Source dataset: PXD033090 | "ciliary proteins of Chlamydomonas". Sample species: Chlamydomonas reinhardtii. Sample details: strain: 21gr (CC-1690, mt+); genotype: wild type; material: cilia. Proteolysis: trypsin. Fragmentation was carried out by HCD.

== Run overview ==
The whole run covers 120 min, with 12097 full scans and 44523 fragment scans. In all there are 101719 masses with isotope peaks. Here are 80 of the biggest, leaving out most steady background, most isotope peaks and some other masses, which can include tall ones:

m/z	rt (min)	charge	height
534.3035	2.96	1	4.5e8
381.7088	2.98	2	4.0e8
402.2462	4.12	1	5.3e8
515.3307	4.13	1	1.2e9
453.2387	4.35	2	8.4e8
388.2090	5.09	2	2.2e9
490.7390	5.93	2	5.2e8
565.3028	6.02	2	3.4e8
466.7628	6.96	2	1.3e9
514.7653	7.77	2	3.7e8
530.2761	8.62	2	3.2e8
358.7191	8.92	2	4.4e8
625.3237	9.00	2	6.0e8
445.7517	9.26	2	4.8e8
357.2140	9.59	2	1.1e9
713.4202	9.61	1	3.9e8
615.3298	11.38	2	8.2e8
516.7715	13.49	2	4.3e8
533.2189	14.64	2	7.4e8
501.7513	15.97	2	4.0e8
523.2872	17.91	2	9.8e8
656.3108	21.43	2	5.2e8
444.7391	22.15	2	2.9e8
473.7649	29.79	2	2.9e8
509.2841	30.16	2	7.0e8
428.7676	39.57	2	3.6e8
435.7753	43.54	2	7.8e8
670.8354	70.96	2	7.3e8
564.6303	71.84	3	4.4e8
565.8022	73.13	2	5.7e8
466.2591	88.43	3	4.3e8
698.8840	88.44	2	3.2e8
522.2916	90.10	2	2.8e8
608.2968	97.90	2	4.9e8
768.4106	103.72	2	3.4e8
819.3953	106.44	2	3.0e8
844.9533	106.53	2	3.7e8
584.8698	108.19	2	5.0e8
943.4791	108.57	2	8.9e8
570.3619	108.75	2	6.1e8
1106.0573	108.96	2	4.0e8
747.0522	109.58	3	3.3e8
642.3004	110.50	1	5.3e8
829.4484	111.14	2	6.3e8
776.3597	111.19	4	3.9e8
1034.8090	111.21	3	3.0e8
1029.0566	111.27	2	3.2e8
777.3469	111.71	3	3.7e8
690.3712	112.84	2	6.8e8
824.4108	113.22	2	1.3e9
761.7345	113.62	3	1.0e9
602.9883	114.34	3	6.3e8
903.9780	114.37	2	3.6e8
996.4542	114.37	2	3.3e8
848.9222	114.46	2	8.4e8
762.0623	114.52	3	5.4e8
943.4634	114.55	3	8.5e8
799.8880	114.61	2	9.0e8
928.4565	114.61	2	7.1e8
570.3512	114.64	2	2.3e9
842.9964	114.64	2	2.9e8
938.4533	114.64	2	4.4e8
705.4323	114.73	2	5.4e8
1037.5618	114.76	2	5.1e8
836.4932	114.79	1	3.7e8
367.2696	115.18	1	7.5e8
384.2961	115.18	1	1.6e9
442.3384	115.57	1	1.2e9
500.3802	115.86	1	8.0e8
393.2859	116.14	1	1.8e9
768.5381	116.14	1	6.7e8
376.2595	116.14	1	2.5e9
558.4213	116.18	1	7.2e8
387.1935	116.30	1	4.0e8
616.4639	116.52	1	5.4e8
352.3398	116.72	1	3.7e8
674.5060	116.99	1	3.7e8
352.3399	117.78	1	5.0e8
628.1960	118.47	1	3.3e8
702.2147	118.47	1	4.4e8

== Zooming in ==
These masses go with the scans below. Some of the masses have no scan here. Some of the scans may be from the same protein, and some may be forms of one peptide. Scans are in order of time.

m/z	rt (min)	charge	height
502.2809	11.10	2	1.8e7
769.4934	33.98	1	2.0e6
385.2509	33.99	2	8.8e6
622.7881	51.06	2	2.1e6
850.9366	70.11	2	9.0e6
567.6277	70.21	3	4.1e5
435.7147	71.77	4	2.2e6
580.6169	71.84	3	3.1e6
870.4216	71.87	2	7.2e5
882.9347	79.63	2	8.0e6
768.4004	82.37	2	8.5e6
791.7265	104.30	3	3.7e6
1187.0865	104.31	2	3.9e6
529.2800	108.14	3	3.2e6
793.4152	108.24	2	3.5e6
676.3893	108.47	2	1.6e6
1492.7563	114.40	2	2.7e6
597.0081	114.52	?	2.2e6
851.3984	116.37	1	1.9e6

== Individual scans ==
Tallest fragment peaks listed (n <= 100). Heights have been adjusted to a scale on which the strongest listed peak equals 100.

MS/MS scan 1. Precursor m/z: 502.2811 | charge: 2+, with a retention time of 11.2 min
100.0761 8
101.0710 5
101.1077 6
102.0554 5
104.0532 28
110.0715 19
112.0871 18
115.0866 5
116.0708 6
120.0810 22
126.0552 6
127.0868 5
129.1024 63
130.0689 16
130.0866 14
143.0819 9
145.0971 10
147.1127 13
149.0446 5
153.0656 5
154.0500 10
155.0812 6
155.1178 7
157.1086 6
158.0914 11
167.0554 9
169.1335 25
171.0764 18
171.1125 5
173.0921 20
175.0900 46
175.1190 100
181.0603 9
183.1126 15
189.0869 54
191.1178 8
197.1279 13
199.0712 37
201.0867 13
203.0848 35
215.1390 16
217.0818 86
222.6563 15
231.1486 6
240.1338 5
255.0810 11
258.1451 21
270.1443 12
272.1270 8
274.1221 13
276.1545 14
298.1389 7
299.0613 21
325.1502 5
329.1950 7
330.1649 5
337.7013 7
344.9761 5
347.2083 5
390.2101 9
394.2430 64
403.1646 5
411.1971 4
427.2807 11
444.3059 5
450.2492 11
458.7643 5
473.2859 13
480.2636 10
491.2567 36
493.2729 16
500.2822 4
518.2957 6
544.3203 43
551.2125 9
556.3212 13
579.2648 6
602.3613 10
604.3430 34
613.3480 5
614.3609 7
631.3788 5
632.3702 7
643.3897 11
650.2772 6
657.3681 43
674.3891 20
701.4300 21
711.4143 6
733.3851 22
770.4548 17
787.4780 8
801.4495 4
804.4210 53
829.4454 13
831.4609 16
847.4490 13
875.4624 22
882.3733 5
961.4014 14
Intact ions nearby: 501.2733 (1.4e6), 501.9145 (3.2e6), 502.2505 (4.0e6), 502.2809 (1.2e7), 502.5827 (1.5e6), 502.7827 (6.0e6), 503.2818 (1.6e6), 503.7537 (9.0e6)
Match: ATSTVAAINR, leaning; or SEITELRR, doubtful
Source protein: Uncharacterized protein (CHLRE_16g679700v5, A0A2K3CV68), if the peptide is right
Fragment assignments for the first candidate: 175.1190 [y1+], 473.2859 [y4+], 544.3203 [y5+], 643.3897 [y6+], 831.4609 [y8+], 173.0921 [b2+], 829.4454 [b9+], 157.1086 [y1-H2O+], 158.0914 [y1-NH3+], 155.0812 [b2-H2O+], 145.0971 [a2+], 801.4495 [a9+], 493.2729 [precursor-H2O++], 112.0871 [R-NH3 immonium]

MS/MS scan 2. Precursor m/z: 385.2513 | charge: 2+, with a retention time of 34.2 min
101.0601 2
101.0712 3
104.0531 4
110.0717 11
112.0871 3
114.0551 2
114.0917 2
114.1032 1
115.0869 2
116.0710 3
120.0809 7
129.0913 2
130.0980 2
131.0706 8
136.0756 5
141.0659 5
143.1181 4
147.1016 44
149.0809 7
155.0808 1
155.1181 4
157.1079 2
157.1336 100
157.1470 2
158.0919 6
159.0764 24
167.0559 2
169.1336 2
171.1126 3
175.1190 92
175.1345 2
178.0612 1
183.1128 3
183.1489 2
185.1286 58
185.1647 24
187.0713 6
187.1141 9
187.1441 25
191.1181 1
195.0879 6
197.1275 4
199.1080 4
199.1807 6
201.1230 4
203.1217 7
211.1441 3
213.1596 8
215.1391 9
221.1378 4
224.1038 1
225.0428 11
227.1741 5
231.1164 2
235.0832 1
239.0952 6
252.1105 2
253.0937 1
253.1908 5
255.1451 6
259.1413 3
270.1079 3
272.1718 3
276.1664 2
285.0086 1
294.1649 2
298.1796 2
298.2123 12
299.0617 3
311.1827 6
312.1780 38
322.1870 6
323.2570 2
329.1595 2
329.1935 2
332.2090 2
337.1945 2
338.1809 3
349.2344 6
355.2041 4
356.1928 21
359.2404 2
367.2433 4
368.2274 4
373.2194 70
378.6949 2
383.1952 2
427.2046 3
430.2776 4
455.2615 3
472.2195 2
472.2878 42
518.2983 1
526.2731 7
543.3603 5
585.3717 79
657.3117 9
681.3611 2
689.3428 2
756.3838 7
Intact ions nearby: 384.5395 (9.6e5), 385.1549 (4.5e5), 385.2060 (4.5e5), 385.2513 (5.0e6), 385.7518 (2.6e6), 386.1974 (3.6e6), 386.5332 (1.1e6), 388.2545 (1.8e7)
Match: ALLVPTR, confident
Source protein: FAS1 domain-containing protein (CHLRE_09g394200v5, A0A2K3DDA0)
Fragment assignments: 175.1190 [y1+], 276.1664 [y2+], 373.2194 [y3+], 472.2878 [y4+], 585.3717 [y5+], 185.1286 [b2+], 298.2123 [b3+], 157.1079 [y1-H2O+], 158.0919 [y1-NH3+], 259.1413 [y2-NH3+], 356.1928 [y3-NH3+], 455.2615 [y4-NH3+], 157.1336 [a2+], 169.1336 [internal VP-CO], 171.1126 [internal PT-CO], 185.1647 [internal LV-CO], 197.1275 [internal VP], 199.1080 [internal PT], 199.1807 [internal LL-CO], 213.1596 [internal LV], 227.1741 [internal LL], 112.0871 [R-NH3 immonium]

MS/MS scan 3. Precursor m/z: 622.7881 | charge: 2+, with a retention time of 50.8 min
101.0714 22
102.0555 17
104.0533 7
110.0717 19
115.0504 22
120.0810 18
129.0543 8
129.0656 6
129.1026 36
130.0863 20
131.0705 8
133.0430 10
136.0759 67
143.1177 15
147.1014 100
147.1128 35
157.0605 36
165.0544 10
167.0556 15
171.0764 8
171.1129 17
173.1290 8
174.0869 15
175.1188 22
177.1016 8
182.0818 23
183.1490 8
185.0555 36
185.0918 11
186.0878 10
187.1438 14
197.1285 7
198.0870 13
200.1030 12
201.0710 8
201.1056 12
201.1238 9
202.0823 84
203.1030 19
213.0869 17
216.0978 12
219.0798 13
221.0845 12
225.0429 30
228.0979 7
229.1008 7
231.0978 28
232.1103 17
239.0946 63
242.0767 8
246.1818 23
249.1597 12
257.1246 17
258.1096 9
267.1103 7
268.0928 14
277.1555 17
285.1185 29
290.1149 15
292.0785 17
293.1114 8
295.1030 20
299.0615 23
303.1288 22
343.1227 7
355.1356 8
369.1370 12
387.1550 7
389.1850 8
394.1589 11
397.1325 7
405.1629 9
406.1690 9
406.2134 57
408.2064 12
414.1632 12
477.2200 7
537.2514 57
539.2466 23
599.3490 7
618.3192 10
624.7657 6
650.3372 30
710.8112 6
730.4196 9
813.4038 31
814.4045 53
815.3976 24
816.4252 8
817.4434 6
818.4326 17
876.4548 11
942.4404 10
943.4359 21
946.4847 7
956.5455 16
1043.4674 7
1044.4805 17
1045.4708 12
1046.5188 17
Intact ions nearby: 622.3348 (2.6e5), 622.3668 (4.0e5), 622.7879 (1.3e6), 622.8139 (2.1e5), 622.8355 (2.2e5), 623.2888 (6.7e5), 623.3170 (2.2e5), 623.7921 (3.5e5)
Match: SNTEYIMC(+57.02)VK, confident
Source protein: Fibronectin type-III domain-containing protein (CHLRE_08g383101v5, A0A2K3DI75)
Fragment assignments: 147.1128 [y1+], 246.1818 [y2+], 406.2134 [y3+], 537.2514 [y4+], 650.3372 [y5+], 813.4038 [y6+], 942.4404 [y7+], 202.0823 [b2+], 303.1288 [b3+], 129.1026 [y1-H2O+], 130.0863 [y1-NH3+], 389.1850 [y3-NH3+], 185.0555 [b2-NH3+], 285.1185 [b3-H2O+], 414.1632 [b4-H2O+], 174.0869 [a2+], 394.1589 [internal TEY], 405.1629 [internal IMC(+57.02)], 102.0555 [E immonium], 104.0533 [M immonium], 133.0430 [C(cam) immonium], 136.0759 [Y immonium]

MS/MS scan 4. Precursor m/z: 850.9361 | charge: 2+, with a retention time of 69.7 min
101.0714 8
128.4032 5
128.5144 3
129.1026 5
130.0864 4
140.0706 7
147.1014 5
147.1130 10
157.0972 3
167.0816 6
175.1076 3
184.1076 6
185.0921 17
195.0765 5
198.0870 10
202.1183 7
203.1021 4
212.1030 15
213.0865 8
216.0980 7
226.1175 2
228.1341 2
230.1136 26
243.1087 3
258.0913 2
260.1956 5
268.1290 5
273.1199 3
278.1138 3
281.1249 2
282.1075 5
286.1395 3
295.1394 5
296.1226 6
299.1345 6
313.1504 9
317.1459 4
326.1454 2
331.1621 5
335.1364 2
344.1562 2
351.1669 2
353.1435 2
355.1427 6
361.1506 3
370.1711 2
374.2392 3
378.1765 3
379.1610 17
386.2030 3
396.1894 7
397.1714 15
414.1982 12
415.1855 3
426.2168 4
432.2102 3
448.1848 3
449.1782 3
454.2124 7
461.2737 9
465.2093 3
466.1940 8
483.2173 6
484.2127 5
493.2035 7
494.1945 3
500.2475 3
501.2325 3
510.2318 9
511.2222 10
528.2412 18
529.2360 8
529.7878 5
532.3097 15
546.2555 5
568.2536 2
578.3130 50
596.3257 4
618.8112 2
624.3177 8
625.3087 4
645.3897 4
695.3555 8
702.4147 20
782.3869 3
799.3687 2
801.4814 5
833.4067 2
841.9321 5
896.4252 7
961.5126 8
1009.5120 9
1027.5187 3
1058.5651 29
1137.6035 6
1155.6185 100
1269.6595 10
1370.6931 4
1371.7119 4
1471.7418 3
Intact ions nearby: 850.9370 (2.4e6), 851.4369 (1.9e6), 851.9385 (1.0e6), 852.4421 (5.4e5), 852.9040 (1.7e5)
Match: QTTTNPPC(+57.02)VGIASNIK, confident
Source protein: FAS1 domain-containing protein (CHLRE_09g394200v5, A0A2K3DDA0)
Fragment assignments: 147.1130 [y1+], 260.1956 [y2+], 374.2392 [y3+], 461.2737 [y4+], 532.3097 [y5+], 645.3897 [y6+], 702.4147 [y7+], 801.4814 [y8+], 961.5126 [y9+], 1058.5651 [y10+], 529.7878 [y10++], 1155.6185 [y11+], 578.3130 [y11++], 1269.6595 [y12+], 1471.7418 [y14+], 230.1136 [b2+], 331.1621 [b3+], 432.2102 [b4+], 546.2555 [b5+], 129.1026 [y1-H2O+], 130.0864 [y1-NH3+], 1137.6035 [y11-H2O+], 212.1030 [b2-H2O+], 213.0865 [b2-NH3+], 313.1504 [b3-H2O+], 414.1982 [b4-H2O+], 415.1855 [b4-NH3+], 528.2412 [b5-H2O+], 101.0714 [a1+], 202.1183 [a2+], 841.9321 [precursor-H2O++], 157.0972 [internal VG], 175.1076 [internal TT-CO], 185.0921 [internal TT-H2O], 198.0870 [internal TN-H2O], 203.1021 [internal TT], 216.0980 [internal TN], 228.1341 [internal NI], 258.0913 [internal PC(+57.02)], 273.1199 [internal ASN], 299.1345 [internal TTN-H2O], 317.1459 [internal TTN], 355.1427 [internal PPC(+57.02)], 386.2030 [internal IASN], 454.2124 [internal PPC(+57.02)V], 624.3177 [internal PPC(+57.02)VGI]

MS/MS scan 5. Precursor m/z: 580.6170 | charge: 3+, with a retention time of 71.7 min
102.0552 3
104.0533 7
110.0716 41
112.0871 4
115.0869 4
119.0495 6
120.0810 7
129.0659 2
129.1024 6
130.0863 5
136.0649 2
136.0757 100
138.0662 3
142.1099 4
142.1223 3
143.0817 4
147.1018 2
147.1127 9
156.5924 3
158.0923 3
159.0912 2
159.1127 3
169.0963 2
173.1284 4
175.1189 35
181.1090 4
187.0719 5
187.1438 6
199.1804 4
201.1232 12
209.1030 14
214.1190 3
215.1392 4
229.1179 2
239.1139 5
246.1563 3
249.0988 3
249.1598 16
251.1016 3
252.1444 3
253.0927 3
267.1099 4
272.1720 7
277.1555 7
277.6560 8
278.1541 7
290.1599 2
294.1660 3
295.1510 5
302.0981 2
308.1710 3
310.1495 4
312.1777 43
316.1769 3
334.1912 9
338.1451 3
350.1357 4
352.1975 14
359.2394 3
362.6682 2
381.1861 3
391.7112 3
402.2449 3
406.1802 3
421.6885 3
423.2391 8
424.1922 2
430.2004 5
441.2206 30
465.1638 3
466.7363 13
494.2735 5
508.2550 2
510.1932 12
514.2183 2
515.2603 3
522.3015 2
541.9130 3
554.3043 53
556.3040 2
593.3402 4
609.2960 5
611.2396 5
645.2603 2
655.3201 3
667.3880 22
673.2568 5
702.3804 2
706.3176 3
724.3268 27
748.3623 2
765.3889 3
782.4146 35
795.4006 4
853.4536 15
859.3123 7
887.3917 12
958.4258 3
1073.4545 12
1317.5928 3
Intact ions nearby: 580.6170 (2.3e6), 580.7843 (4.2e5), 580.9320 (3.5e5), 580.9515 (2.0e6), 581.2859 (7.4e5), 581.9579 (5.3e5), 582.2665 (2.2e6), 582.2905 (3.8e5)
Match: LTHAADDYADILEHR, confident
Source protein: Fibronectin type-III domain-containing protein (CHLRE_08g383101v5, A0A2K3DI75)
Fragment assignments: 175.1189 [y1+], 312.1777 [y2+], 156.5924 [y2++], 441.2206 [y3+], 554.3043 [y4+], 277.6560 [y4++], 667.3880 [y5+], 782.4146 [y6+], 391.7112 [y6++], 853.4536 [y7+], 215.1392 [b2+], 352.1975 [b3+], 423.2391 [b4+], 494.2735 [b5+], 609.2960 [b6+], 724.3268 [b7+], 362.6682 [b7++], 887.3917 [b8+], 958.4258 [b9+], 1073.4545 [b10+], 158.0923 [y1-NH3+], 294.1660 [y2-H2O+], 295.1510 [y2-NH3+], 424.1922 [y3-NH3+], 765.3889 [y6-NH3+], 334.1912 [b3-H2O+], 706.3176 [b7-H2O+], 187.1438 [a2+], 115.0869 [internal AA-CO], 143.0817 [internal AA], 181.1090 [internal HA-CO], 187.0719 [internal AD], 201.1232 [internal DI-CO], 209.1030 [internal HA], 229.1179 [internal DI], 239.1139 [internal TH], 249.0988 [internal EH-H2O], 267.1099 [internal EH], 302.0981 [internal ADD], 310.1495 [internal THA], 350.1357 [internal DYA], 381.1861 [internal THAA], 465.1638 [internal ADDY], 102.0552 [E immonium], 110.0716 [H immonium], 112.0871 [R-NH3 immonium], 136.0757 [Y immonium]

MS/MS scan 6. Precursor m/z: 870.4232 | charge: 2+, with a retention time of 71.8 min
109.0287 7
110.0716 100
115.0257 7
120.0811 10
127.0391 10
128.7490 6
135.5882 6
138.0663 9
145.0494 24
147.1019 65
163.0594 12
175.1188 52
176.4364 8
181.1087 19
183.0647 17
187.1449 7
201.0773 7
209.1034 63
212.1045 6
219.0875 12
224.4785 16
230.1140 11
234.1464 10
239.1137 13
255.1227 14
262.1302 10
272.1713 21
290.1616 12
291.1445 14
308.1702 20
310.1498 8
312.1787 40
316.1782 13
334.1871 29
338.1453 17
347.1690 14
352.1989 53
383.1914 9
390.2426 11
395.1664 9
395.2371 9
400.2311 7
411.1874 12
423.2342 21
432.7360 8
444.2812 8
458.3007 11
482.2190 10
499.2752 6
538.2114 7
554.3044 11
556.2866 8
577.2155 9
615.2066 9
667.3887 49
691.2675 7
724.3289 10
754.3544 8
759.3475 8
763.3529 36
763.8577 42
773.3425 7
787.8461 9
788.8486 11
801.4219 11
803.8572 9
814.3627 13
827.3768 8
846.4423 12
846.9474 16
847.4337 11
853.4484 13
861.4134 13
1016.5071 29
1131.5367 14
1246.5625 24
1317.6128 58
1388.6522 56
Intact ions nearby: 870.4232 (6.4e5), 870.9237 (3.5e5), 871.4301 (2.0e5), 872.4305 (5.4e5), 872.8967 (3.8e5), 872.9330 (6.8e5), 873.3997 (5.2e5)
The same neutral mass as scan 5, in a different charge state and at about the same time. Shared peaks include scan 5's b3+, b4+, b7+, y1+, y2+, y4+, y5+ and y7+.
Match: LTHAADDYADILEHR, confident
Source protein: Fibronectin type-III domain-containing protein (CHLRE_08g383101v5, A0A2K3DI75)
Fragment assignments: 175.1188 [y1+], 312.1787 [y2+], 554.3044 [y4+], 667.3887 [y5+], 853.4484 [y7+], 1016.5071 [y8+], 1131.5367 [y9+], 1246.5625 [y10+], 1317.6128 [y11+], 1388.6522 [y12+], 763.3529 [y13++], 352.1989 [b3+], 423.2342 [b4+], 724.3289 [b7+], 754.3544 [y13-H2O++], 334.1871 [b3-H2O+], 187.1449 [a2+], 395.2371 [a4+], 861.4134 [precursor-H2O++], 181.1087 [internal HA-CO], 209.1034 [internal HA], 239.1137 [internal TH], 310.1498 [internal THA], 395.1664 [internal HAAD], 110.0716 [H immonium], 763.8577 [y13++ iso1]

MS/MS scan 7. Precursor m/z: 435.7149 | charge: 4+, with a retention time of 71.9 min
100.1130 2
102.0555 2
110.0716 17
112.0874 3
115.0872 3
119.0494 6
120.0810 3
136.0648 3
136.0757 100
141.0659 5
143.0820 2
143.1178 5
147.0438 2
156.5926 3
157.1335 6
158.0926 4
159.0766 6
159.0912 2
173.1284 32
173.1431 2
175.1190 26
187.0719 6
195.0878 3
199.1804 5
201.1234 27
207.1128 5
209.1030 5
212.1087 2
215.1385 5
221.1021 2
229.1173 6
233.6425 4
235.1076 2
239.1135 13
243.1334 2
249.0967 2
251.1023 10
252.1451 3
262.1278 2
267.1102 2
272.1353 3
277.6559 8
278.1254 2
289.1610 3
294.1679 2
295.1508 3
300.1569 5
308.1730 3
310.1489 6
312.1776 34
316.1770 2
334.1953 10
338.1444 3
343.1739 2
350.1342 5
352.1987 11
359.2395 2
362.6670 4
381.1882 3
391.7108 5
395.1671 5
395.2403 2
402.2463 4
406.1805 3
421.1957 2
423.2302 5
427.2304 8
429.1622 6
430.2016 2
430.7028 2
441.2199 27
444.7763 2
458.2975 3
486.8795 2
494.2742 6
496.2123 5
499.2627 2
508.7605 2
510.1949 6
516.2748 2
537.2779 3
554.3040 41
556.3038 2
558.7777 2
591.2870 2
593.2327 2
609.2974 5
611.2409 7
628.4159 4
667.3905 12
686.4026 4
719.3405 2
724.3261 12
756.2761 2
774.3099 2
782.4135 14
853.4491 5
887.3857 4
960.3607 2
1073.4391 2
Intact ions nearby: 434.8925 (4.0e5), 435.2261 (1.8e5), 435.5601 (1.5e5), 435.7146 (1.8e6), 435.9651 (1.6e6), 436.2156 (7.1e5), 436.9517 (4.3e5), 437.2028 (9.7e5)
The same neutral mass as scan 5, in a different charge state and at about the same time. Shared peaks include that scan's y2++, y3+, y4+, y4++, y5+, y6+, y6++ and y7+.
Match: LTHAADDYADILEHR, confident
Source protein: Fibronectin type-III domain-containing protein (CHLRE_08g383101v5, A0A2K3DI75)
Fragment assignments: 175.1190 [y1+], 312.1776 [y2+], 156.5926 [y2++], 441.2199 [y3+], 554.3040 [y4+], 277.6559 [y4++], 667.3905 [y5+], 334.1953 [y5++], 782.4135 [y6+], 391.7108 [y6++], 853.4491 [y7+], 427.2304 [y7++], 508.7605 [y8++], 215.1385 [b2+], 352.1987 [b3+], 423.2302 [b4+], 494.2742 [b5+], 609.2974 [b6+], 724.3261 [b7+], 362.6670 [b7++], 887.3857 [b8+], 158.0926 [y1-NH3+], 294.1679 [y2-H2O+], 295.1508 [y2-NH3+], 212.1087 [y3-H2O++], 537.2779 [y4-NH3+], 591.2870 [b6-H2O+], 395.2403 [a4+], 115.0872 [internal AA-CO], 143.0820 [internal AA], 159.0766 [internal AD-CO], 187.0719 [internal AD], 201.1234 [internal DI-CO], 207.1128 [internal YA-CO], 209.1030 [internal HA], 221.1021 [internal TH-H2O], 229.1173 [internal DI], 235.1076 [internal YA], 239.1135 [internal TH], 243.1334 [internal LE], 249.0967 [internal EH-H2O], 267.1102 [internal EH], 300.1569 [internal ADI], 310.1489 [internal THA], 350.1342 [internal DYA], 381.1882 [internal THAA], 395.1671 [internal HAAD], 102.0555 [E immonium], 110.0716 [H immonium], 112.0874 [R-NH3 immonium], 136.0757 [Y immonium]

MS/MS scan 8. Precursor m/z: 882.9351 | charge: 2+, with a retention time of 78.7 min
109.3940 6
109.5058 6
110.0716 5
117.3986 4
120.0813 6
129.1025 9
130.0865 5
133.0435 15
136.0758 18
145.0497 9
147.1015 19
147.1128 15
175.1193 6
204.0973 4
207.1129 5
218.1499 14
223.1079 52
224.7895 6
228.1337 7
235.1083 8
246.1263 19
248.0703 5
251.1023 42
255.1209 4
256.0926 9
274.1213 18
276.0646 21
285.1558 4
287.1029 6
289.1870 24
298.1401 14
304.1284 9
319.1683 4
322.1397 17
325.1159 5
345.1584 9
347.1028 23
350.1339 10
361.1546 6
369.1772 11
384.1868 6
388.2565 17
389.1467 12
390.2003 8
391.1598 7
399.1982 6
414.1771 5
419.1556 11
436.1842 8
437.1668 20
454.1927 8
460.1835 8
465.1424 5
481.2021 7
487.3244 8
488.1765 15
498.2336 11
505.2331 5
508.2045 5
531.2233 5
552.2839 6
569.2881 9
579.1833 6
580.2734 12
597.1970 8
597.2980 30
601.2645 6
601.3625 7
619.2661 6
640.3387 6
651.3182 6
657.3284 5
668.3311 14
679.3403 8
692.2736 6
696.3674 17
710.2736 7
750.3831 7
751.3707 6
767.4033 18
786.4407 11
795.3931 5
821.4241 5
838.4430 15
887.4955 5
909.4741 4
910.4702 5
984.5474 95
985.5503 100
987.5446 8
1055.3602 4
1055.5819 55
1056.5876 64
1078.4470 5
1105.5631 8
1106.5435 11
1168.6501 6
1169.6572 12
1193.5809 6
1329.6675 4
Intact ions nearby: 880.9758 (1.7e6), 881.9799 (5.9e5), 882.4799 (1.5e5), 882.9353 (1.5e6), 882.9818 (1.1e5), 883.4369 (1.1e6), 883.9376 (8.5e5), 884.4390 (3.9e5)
Match: SYADC(+57.02)IAPTGGANVVAAK, confident
Source protein: FAS1 domain-containing protein (CHLRE_09g394200v5, A0A2K3DDA0)
Fragment assignments: 147.1128 [y1+], 218.1499 [y2+], 289.1870 [y3+], 388.2565 [y4+], 487.3244 [y5+], 601.3625 [y6+], 786.4407 [y9+], 887.4955 [y10+], 984.5474 [y11+], 1055.5819 [y12+], 251.1023 [b2+], 322.1397 [b3+], 437.1668 [b4+], 597.1970 [b5+], 129.1025 [y1-H2O+], 130.0865 [y1-NH3+], 304.1284 [b3-H2O+], 419.1556 [b4-H2O+], 579.1833 [b5-H2O+], 692.2736 [b6-H2O+], 223.1079 [a2+], 285.1558 [internal ANV], 345.1584 [internal C(+57.02)IA], 347.1028 [internal ADC(+57.02)], 350.1339 [internal YAD], 384.1868 [internal PTGGA], 389.1467 [internal DC(+57.02)I], 460.1835 [internal ADC(+57.02)I], 498.2336 [internal PTGGAN], 133.0435 [C(cam) immonium], 136.0758 [Y immonium], 985.5503 [y11+ iso1], 1056.5876 [y12+ iso1]

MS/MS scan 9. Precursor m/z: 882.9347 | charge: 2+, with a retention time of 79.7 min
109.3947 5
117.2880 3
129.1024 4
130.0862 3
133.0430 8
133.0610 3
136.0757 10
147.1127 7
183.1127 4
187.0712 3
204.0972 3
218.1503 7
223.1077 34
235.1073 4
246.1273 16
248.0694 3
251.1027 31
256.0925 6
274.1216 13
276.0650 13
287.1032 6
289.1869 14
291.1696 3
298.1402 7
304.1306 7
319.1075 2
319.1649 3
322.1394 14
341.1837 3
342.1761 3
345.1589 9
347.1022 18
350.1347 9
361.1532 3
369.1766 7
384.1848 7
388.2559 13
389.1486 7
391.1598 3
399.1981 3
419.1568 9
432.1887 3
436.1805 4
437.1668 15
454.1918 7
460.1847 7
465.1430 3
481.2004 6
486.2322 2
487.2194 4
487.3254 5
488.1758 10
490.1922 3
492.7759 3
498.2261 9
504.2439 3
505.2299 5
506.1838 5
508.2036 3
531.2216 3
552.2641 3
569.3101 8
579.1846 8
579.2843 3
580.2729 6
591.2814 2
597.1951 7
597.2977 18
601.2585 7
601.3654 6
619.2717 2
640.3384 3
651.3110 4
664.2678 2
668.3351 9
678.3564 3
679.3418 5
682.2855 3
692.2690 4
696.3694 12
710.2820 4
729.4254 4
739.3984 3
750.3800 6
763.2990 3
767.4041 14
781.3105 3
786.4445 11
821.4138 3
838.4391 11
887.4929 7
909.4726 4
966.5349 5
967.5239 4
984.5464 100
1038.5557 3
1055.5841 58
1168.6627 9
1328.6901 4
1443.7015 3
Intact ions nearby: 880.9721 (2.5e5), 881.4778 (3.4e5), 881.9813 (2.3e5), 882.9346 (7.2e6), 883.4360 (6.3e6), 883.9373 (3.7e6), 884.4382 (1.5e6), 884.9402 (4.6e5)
The same precursor as scan 8. Shared peaks include scan 8's y3+, y4+, y5+, y6+, y9+, y10+, y11+ and y12+.
Match: SYADC(+57.02)IAPTGGANVVAAK, confident
Source protein: FAS1 domain-containing protein (CHLRE_09g394200v5, A0A2K3DDA0)
Fragment assignments: 147.1127 [y1+], 218.1503 [y2+], 289.1869 [y3+], 388.2559 [y4+], 487.3254 [y5+], 601.3654 [y6+], 729.4254 [y8+], 786.4445 [y9+], 887.4929 [y10+], 984.5464 [y11+], 492.7759 [y11++], 1055.5841 [y12+], 1168.6627 [y13+], 1328.6901 [y14+], 251.1027 [b2+], 322.1394 [b3+], 437.1668 [b4+], 597.1951 [b5+], 710.2820 [b6+], 781.3105 [b7+], 129.1024 [y1-H2O+], 130.0862 [y1-NH3+], 966.5349 [y11-H2O+], 967.5239 [y11-NH3+], 1038.5557 [y12-NH3+], 304.1306 [b3-H2O+], 419.1568 [b4-H2O+], 579.1846 [b5-H2O+], 692.2690 [b6-H2O+], 763.2990 [b7-H2O+], 223.1077 [a2+], 682.2855 [a6+], 187.0712 [internal AD], 235.1073 [internal YA], 246.1273 [internal C(+57.02)I-CO], 248.0694 [internal DC(+57.02)-CO], 274.1216 [internal C(+57.02)I], 276.0650 [internal DC(+57.02)], 342.1761 [internal GANV], 345.1589 [internal C(+57.02)IA], 347.1022 [internal ADC(+57.02)], 350.1347 [internal YAD], 384.1848 [internal PTGGA], 389.1486 [internal DC(+57.02)I], 460.1847 [internal ADC(+57.02)I], 133.0430 [C(cam) immonium], 136.0757 [Y immonium]

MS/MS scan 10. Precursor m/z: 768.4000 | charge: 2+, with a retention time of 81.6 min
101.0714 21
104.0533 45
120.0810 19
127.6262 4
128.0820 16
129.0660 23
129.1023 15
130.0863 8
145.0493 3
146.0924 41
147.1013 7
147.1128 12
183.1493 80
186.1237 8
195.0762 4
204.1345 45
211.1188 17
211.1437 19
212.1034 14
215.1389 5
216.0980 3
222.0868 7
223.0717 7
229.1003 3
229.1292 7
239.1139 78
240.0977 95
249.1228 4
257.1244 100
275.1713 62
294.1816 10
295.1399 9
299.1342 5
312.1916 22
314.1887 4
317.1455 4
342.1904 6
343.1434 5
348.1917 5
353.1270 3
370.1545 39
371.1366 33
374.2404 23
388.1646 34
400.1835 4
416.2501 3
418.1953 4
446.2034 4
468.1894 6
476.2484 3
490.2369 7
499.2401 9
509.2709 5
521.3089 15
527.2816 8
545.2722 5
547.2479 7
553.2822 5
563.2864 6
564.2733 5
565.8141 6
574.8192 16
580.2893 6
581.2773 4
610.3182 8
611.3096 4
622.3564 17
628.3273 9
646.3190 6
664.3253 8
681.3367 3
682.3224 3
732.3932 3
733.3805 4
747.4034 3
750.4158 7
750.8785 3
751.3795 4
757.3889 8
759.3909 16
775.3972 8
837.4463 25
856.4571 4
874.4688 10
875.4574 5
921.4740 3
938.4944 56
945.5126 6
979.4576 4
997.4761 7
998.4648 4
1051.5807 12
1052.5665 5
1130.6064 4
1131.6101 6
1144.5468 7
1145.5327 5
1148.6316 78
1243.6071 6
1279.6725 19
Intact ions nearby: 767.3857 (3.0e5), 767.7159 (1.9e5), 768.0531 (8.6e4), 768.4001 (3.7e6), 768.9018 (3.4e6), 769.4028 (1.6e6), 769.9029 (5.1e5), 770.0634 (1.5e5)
Match: QQMPITSQTFVAGK, confident
Source protein: FAS1 domain-containing protein (CHLRE_09g394200v5, A0A2K3DDA0)
Fragment assignments: 147.1128 [y1+], 204.1345 [y2+], 275.1713 [y3+], 374.2404 [y4+], 521.3089 [y5+], 622.3564 [y6+], 750.4158 [y7+], 837.4463 [y8+], 938.4944 [y9+], 1051.5807 [y10+], 1148.6316 [y11+], 574.8192 [y11++], 1279.6725 [y12+], 257.1244 [b2+], 388.1646 [b3+], 129.1023 [y1-H2O+], 130.0863 [y1-NH3+], 186.1237 [y2-H2O+], 921.4740 [y9-NH3+], 1131.6101 [y11-NH3+], 565.8141 [y11-H2O++], 239.1139 [b2-H2O+], 240.0977 [b2-NH3+], 370.1545 [b3-H2O+], 371.1366 [b3-NH3+], 468.1894 [b4-NH3+], 580.2893 [b5-H2O+], 581.2773 [b5-NH3+], 681.3367 [b6-H2O+], 682.3224 [b6-NH3+], 997.4761 [b9-H2O+], 998.4648 [b9-NH3+], 1144.5468 [b10-H2O+], 1145.5327 [b10-NH3+], 1243.6071 [b11-H2O+], 101.0714 [a1+], 229.1292 [a2+], 759.3909 [precursor-H2O++], 129.0660 [internal AG], 183.1493 [internal PI-CO], 211.1437 [internal PI], 215.1389 [internal IT], 216.0980 [internal SQ], 229.1003 [internal MP], 249.1228 [internal TF], 294.1816 [internal PIT-H2O], 299.1342 [internal TSQ-H2O], 312.1916 [internal PIT], 317.1455 [internal TSQ], 348.1917 [internal TFV], 418.1953 [internal TSQT], 476.2484 [internal QTFV], 527.2816 [internal PITSQ], 628.3273 [internal PITSQT], 104.0533 [M immonium], 120.0810 [F immonium]

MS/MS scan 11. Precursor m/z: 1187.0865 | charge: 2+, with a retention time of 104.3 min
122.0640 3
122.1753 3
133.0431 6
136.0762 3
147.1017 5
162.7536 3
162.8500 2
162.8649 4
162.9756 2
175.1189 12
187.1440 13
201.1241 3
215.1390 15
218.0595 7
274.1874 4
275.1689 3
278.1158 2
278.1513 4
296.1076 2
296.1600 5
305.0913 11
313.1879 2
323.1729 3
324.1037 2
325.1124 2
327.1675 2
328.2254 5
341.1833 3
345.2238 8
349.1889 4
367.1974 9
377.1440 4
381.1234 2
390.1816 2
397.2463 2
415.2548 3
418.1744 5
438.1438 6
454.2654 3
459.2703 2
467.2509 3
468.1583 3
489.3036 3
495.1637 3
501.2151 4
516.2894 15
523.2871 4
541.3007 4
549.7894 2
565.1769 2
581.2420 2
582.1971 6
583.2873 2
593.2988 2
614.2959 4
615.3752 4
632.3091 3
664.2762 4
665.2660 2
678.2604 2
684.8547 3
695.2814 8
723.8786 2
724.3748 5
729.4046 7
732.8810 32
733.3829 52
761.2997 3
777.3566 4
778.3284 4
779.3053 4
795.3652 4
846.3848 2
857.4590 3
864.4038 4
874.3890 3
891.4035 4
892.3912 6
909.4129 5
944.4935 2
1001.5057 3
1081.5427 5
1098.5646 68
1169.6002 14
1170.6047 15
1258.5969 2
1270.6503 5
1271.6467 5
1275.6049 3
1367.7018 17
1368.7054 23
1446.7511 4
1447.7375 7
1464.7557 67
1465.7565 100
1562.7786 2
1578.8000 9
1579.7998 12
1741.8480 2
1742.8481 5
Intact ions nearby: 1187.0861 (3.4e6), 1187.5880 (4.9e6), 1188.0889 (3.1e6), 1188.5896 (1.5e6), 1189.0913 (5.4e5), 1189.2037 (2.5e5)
Match: TILSGC(+57.02)YNPPTAPGSQNVGNAVR, confident
Source protein: FAS1 domain-containing protein (CHLRE_09g394200v5, A0A2K3DDA0)
Fragment assignments: 175.1189 [y1+], 274.1874 [y2+], 345.2238 [y3+], 459.2703 [y4+], 516.2894 [y5+], 729.4046 [y7+], 857.4590 [y8+], 944.4935 [y9+], 1001.5057 [y10+], 1098.5646 [y11+], 549.7894 [y11++], 1169.6002 [y12+], 1270.6503 [y13+], 1367.7018 [y14+], 1464.7557 [y15+], 732.8810 [y15++], 1578.8000 [y16+], 1741.8480 [y17+], 215.1390 [b2+], 328.2254 [b3+], 415.2548 [b4+], 632.3091 [b6+], 795.3652 [b7+], 909.4129 [b8+], 1275.6049 [b12+], 1081.5427 [y11-NH3+], 1446.7511 [y15-H2O+], 1447.7375 [y15-NH3+], 723.8786 [y15-H2O++], 724.3748 [y15-NH3++], 397.2463 [b4-H2O+], 454.2654 [b5-H2O+], 614.2959 [b6-H2O+], 777.3566 [b7-H2O+], 891.4035 [b8-H2O+], 892.3912 [b8-NH3+], 187.1440 [a2+], 201.1241 [internal LS], 218.0595 [internal GC(+57.02)], 278.1158 [internal YN], 278.1513 [internal PPT-H2O], 296.1076 [internal C(+57.02)Y-CO], 296.1600 [internal PPT], 305.0913 [internal SGC(+57.02)], 324.1037 [internal C(+57.02)Y], 327.1675 [internal TAPG], 367.1974 [internal PPTA], 381.1234 [internal GC(+57.02)Y], 418.1744 [internal LSGC(+57.02)], 438.1438 [internal C(+57.02)YN], 468.1583 [internal SGC(+57.02)Y], 495.1637 [internal GC(+57.02)YN], 583.2873 [internal PGSQNV], 133.0431 [C(cam) immonium], 136.0762 [Y immonium], 733.3829 [y15++ iso1], 1170.6047 [y12+ iso1], 1271.6467 [y13+ iso1], 1368.7054 [y14+ iso1], 1465.7565 [y15+ iso1], 1579.7998 [y16+ iso1]

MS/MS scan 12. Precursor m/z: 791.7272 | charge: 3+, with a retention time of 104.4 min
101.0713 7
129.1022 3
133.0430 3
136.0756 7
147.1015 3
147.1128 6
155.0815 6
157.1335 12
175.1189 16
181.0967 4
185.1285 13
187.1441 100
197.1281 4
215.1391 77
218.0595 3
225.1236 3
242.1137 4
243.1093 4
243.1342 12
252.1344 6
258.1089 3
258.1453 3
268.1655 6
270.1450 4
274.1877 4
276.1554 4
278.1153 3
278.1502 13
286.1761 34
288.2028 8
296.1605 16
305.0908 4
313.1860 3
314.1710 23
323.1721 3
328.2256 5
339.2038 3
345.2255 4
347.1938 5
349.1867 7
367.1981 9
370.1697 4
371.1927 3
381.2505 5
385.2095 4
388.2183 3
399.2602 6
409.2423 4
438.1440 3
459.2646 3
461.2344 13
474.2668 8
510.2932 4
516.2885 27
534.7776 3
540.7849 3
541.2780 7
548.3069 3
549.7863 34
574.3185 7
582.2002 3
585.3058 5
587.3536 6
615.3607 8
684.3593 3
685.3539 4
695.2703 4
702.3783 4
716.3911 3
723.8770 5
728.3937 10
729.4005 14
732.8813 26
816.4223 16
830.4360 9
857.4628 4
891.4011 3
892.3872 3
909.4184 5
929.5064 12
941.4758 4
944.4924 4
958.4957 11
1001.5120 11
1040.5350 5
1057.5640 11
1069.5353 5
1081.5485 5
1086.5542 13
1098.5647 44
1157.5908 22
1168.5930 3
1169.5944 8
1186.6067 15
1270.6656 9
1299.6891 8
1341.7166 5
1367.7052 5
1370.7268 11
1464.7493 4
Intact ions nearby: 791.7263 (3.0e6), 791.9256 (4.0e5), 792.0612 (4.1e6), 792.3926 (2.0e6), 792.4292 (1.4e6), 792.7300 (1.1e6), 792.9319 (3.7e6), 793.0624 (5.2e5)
Same neutral mass as scan 11, at another charge and at about the same time. The peaks in common include that scan's y9+, y10+, y11+, y11++, y12+, y14+, y15+ and y15++.
Match: TILSGC(+57.02)YNPPTAPGSQNVGNAVR, confident
Source protein: FAS1 domain-containing protein (CHLRE_09g394200v5, A0A2K3DDA0)
Fragment assignments: 175.1189 [y1+], 274.1877 [y2+], 345.2255 [y3+], 459.2646 [y4+], 516.2885 [y5+], 615.3607 [y6+], 729.4005 [y7+], 857.4628 [y8+], 944.4924 [y9+], 1001.5120 [y10+], 1098.5647 [y11+], 549.7863 [y11++], 1169.5944 [y12+], 585.3058 [y12++], 1367.7052 [y14+], 684.3593 [y14++], 1464.7493 [y15+], 732.8813 [y15++], 215.1391 [b2+], 328.2256 [b3+], 909.4184 [b8+], 1081.5485 [y11-NH3+], 540.7849 [y11-H2O++], 541.2780 [y11-NH3++], 723.8770 [y15-H2O++], 197.1281 [b2-H2O+], 891.4011 [b8-H2O+], 892.3872 [b8-NH3+], 187.1441 [a2+], 155.0815 [internal PG], 218.0595 [internal GC(+57.02)], 242.1137 [internal PGS], 243.1093 [internal QN], 252.1344 [internal PTA-H2O], 258.1453 [internal LSG], 270.1450 [internal PTA], 278.1153 [internal YN], 278.1502 [internal PPT-H2O], 296.1605 [internal PPT], 305.0908 [internal SGC(+57.02)], 367.1981 [internal PPTA], 370.1697 [internal PGSQ], 438.1440 [internal C(+57.02)YN], 101.0713 [Q immonium], 133.0430 [C(cam) immonium], 136.0756 [Y immonium]

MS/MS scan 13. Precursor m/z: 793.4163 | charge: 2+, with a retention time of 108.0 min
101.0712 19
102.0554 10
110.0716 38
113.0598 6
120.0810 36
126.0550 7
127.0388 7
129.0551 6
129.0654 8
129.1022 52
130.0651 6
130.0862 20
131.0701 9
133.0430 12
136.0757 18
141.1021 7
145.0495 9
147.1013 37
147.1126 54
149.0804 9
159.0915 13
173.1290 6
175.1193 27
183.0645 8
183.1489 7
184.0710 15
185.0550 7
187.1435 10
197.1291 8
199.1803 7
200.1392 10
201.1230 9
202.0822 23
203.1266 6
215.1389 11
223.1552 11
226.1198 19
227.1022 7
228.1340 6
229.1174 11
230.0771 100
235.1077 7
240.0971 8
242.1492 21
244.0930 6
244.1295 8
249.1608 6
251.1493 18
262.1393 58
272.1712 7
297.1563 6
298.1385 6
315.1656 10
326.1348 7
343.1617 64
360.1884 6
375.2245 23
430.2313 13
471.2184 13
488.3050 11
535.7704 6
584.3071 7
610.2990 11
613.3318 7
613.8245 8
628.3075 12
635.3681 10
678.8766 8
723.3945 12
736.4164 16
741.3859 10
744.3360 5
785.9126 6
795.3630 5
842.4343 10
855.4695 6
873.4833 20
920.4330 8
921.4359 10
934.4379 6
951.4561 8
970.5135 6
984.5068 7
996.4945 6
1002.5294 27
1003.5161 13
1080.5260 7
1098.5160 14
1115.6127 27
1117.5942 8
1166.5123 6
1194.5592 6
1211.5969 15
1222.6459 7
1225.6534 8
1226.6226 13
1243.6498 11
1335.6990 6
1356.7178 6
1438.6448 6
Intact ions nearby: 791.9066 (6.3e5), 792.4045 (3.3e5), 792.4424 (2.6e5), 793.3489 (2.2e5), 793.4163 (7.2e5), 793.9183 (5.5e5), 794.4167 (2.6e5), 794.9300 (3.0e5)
Match: NDLQLEHTFLLDK, confident
Source protein: Fibronectin type-III domain-containing protein (CHLRE_08g383101v5, A0A2K3DI75)
Fragment assignments: 147.1126 [y1+], 262.1393 [y2+], 375.2245 [y3+], 488.3050 [y4+], 635.3681 [y5+], 736.4164 [y6+], 873.4833 [y7+], 1002.5294 [y8+], 1115.6127 [y9+], 1243.6498 [y10+], 678.8766 [y11++], 230.0771 [b2+], 343.1617 [b3+], 471.2184 [b4+], 584.3071 [b5+], 951.4561 [b8+], 1098.5160 [b9+], 1211.5969 [b10+], 129.1022 [y1-H2O+], 130.0862 [y1-NH3+], 244.1295 [y2-H2O+], 855.4695 [y7-H2O+], 984.5068 [y8-H2O+], 1225.6534 [y10-H2O+], 1226.6226 [y10-NH3+], 613.3318 [y10-H2O++], 613.8245 [y10-NH3++], 326.1348 [b3-NH3+], 934.4379 [b8-NH3+], 1080.5260 [b9-H2O+], 1194.5592 [b10-NH3+], 202.0822 [a2+], 315.1656 [a3+], 201.1230 [internal DL-CO], 229.1174 [internal DL], 242.1492 [internal LQ], 101.0712 [Q immonium], 102.0554 [E immonium], 110.0716 [H immonium], 120.0810 [F immonium]

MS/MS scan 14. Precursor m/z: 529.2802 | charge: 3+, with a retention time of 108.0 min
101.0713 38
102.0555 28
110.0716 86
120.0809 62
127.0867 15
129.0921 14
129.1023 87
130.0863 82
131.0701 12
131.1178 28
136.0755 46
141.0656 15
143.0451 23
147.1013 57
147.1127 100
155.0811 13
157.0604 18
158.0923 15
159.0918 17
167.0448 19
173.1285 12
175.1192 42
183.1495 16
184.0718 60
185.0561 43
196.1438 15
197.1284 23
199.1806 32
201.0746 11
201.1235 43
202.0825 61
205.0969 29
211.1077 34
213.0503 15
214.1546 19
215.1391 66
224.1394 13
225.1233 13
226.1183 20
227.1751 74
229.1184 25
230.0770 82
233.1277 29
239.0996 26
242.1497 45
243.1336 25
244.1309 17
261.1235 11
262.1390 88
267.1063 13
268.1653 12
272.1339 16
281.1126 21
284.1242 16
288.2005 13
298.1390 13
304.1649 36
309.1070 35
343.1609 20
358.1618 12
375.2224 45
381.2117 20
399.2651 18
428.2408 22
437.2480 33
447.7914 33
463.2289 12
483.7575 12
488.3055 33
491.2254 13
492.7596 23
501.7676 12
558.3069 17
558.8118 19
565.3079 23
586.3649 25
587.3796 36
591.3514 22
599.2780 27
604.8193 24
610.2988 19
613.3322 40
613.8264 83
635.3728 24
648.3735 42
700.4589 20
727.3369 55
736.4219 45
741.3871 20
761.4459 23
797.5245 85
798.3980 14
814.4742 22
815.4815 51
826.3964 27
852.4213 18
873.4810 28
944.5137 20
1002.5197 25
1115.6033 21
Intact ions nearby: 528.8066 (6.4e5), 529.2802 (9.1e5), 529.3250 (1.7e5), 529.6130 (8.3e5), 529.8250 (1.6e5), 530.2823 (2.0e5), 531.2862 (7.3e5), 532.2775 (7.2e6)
The same neutral mass as scan 13, in a different charge state and at about the same time. Recurring here: scan 13's y2+, y3+, y4+, y5+, y6+, y7+, y8+ and y9+.
Match: NDLQLEHTFLLDK, confident
Source protein: Fibronectin type-III domain-containing protein (CHLRE_08g383101v5, A0A2K3DI75)
Fragment assignments: 147.1127 [y1+], 262.1390 [y2+], 375.2224 [y3+], 488.3055 [y4+], 635.3728 [y5+], 736.4219 [y6+], 873.4810 [y7+], 437.2480 [y7++], 1002.5197 [y8+], 501.7676 [y8++], 1115.6033 [y9+], 558.3069 [y9++], 230.0770 [b2+], 343.1609 [b3+], 129.1023 [y1-H2O+], 130.0863 [y1-NH3+], 244.1309 [y2-H2O+], 428.2408 [y7-H2O++], 492.7596 [y8-H2O++], 613.3322 [y10-H2O++], 613.8264 [y10-NH3++], 213.0503 [b2-NH3+], 202.0825 [a2+], 101.0713 [Q immonium], 102.0555 [E immonium], 110.0716 [H immonium], 120.0809 [F immonium], 558.8118 [y9++ iso1]
Likely also present: RDPTEAGVLGPLFSK (3+), giving 272.1339 [b2+], 381.2117 [y3+], 591.3514 [y5+], 599.2780 [b5+], 648.3735 [y6+], 727.3369 [b7+]

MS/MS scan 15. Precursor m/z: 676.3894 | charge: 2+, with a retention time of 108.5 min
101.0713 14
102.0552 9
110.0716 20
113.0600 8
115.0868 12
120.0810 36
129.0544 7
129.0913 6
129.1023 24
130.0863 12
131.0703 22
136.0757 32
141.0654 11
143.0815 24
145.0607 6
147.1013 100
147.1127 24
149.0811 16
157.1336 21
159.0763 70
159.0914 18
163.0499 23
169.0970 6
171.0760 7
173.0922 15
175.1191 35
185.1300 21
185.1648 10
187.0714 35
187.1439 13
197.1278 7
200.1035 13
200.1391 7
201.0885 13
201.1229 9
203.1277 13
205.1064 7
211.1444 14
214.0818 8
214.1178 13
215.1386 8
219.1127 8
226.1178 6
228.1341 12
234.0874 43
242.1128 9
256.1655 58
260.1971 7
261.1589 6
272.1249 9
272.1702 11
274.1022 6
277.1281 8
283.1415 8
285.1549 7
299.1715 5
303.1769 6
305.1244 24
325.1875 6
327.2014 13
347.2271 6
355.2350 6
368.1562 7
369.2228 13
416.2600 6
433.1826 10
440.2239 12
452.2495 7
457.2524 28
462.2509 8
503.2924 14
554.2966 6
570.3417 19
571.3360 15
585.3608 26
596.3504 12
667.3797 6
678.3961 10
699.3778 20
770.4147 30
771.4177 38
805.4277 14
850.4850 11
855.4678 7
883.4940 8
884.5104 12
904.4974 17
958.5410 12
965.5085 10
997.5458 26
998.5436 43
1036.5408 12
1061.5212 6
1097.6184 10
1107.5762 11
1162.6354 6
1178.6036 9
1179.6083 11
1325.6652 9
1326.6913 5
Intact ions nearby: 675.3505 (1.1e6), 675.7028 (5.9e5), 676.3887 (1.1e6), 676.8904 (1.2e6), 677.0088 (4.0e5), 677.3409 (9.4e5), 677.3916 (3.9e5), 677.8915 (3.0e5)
Match: AALVNLAELPANR, confident
Source protein: Uncharacterized protein (CHLRE_16g679700v5, A0A2K3CV68)
Fragment assignments: 175.1191 [y1+], 457.2524 [y4+], 570.3417 [y5+], 699.3778 [y6+], 770.4147 [y7+], 883.4940 [y8+], 997.5458 [y9+], 143.0815 [b2+], 256.1655 [b3+], 355.2350 [b4+], 440.2239 [y4-NH3+], 596.3504 [y11-H2O++], 452.2495 [b5-NH3+], 115.0868 [a2+], 667.3797 [precursor-H2O++], 102.0552 [E immonium]

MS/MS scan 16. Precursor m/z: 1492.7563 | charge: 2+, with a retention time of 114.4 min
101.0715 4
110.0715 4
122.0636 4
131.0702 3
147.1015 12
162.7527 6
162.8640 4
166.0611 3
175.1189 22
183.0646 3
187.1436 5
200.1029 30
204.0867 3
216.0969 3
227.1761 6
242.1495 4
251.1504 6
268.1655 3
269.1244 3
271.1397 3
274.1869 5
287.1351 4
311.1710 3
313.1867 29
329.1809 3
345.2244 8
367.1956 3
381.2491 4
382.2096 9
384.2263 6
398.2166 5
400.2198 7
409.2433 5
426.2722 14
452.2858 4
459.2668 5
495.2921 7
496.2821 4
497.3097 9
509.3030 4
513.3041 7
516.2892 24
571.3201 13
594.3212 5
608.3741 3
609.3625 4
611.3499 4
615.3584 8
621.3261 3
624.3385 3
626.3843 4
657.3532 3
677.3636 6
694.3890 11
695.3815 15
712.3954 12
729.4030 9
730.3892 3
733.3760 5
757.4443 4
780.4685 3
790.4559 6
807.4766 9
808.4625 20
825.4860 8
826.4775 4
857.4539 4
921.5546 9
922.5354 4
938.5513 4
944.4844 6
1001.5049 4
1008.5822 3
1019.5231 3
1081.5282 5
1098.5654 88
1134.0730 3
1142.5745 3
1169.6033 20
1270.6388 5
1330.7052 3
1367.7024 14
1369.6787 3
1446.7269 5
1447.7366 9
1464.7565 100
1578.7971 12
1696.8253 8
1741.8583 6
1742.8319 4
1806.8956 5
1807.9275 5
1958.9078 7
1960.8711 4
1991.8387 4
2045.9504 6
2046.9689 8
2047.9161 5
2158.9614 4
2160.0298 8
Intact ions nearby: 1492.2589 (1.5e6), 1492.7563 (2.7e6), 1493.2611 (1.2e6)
Match: AQILANTILSGC(+57.02)YNPPTAPGSQNVGNAVR isolated at M+1, confident
Source protein: FAS1 domain-containing protein (CHLRE_09g394200v5, A0A2K3DDA0)
Fragment assignments: 175.1189 [y1+], 274.1869 [y2+], 345.2244 [y3+], 459.2668 [y4+], 516.2892 [y5+], 615.3584 [y6+], 729.4030 [y7+], 857.4539 [y8+], 944.4844 [y9+], 1001.5049 [y10+], 1098.5654 [y11+], 1169.6033 [y12+], 1270.6388 [y13+], 1367.7024 [y14+], 1464.7565 [y15+], 1578.7971 [y16+], 1741.8583 [y17+], 1958.9078 [y19+], 2045.9504 [y20+], 200.1029 [b2+], 313.1867 [b3+], 426.2722 [b4+], 497.3097 [b5+], 611.3499 [b6+], 712.3954 [b7+], 825.4860 [b8+], 1081.5282 [y11-NH3+], 1447.7366 [y15-NH3+], 409.2433 [b4-NH3+], 594.3212 [b6-NH3+], 694.3890 [b7-H2O+], 807.4766 [b8-H2O+], 808.4625 [b8-NH3+], 1008.5822 [b10-NH3+], 1696.8253 [b16-NH3+], 216.0969 [internal NT], 227.1761 [internal IL], 242.1495 [internal QI], 269.1244 [internal ANT-H2O], 271.1397 [internal NVG], 287.1351 [internal ANT], 311.1710 [internal NTI-H2O], 329.1809 [internal NTI], 367.1956 [internal PPTA], 400.2198 [internal LANT], 101.0715 [Q immonium], 2046.9689 [y20+ iso1]

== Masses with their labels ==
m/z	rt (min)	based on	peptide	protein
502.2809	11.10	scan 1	ATSTVAAINR (uncertain)	Uncharacterized protein (A0A2K3CV68), if the peptide is right
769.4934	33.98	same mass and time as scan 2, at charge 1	ALLVPTR	FAS1 domain-containing protein (A0A2K3DDA0)
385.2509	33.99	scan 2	ALLVPTR	FAS1 domain-containing protein (A0A2K3DDA0)
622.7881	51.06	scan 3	SNTEYIMC(+57.02)VK	Fibronectin type-III domain-containing protein (A0A2K3DI75)
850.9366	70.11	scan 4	QTTTNPPC(+57.02)VGIASNIK	FAS1 domain-containing protein (A0A2K3DDA0)
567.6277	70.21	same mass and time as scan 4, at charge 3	QTTTNPPC(+57.02)VGIASNIK	FAS1 domain-containing protein (A0A2K3DDA0)
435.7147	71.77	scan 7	LTHAADDYADILEHR	Fibronectin type-III domain-containing protein (A0A2K3DI75)
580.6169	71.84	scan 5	LTHAADDYADILEHR	Fibronectin type-III domain-containing protein (A0A2K3DI75)
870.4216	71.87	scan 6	LTHAADDYADILEHR	Fibronectin type-III domain-containing protein (A0A2K3DI75)
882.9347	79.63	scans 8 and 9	SYADC(+57.02)IAPTGGANVVAAK	FAS1 domain-containing protein (A0A2K3DDA0)
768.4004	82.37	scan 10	QQMPITSQTFVAGK	FAS1 domain-containing protein (A0A2K3DDA0)
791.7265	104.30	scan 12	TILSGC(+57.02)YNPPTAPGSQNVGNAVR	FAS1 domain-containing protein (A0A2K3DDA0)
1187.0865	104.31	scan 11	TILSGC(+57.02)YNPPTAPGSQNVGNAVR	FAS1 domain-containing protein (A0A2K3DDA0)
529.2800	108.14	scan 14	NDLQLEHTFLLDK	Fibronectin type-III domain-containing protein (A0A2K3DI75)
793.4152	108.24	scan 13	NDLQLEHTFLLDK	Fibronectin type-III domain-containing protein (A0A2K3DI75)
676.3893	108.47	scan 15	AALVNLAELPANR	Uncharacterized protein (A0A2K3CV68)
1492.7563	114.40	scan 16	AQILANTILSGC(+57.02)YNPPTAPGSQNVGNAVR isolated at M+1	FAS1 domain-containing protein (A0A2K3DDA0)
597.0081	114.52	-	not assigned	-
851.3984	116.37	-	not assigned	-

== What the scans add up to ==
- Scans 2, 4, 8, 9, 10, 11, 12 and 16: 6 peptides of FAS1 domain-containing protein (CHLRE_09g394200v5, A0A2K3DDA0). These scans cover residues 207-213, 680-708, 1212-1225, 1340-1357 and 1436-1451 of its 1496 residues.
- Scans 3, 5, 6, 7, 13 and 14: 3 peptides of Fibronectin type-III domain-containing protein (CHLRE_08g383101v5, A0A2K3DI75). These scans cover residues 30-42, 64-78 and 133-142 of its 162 residues.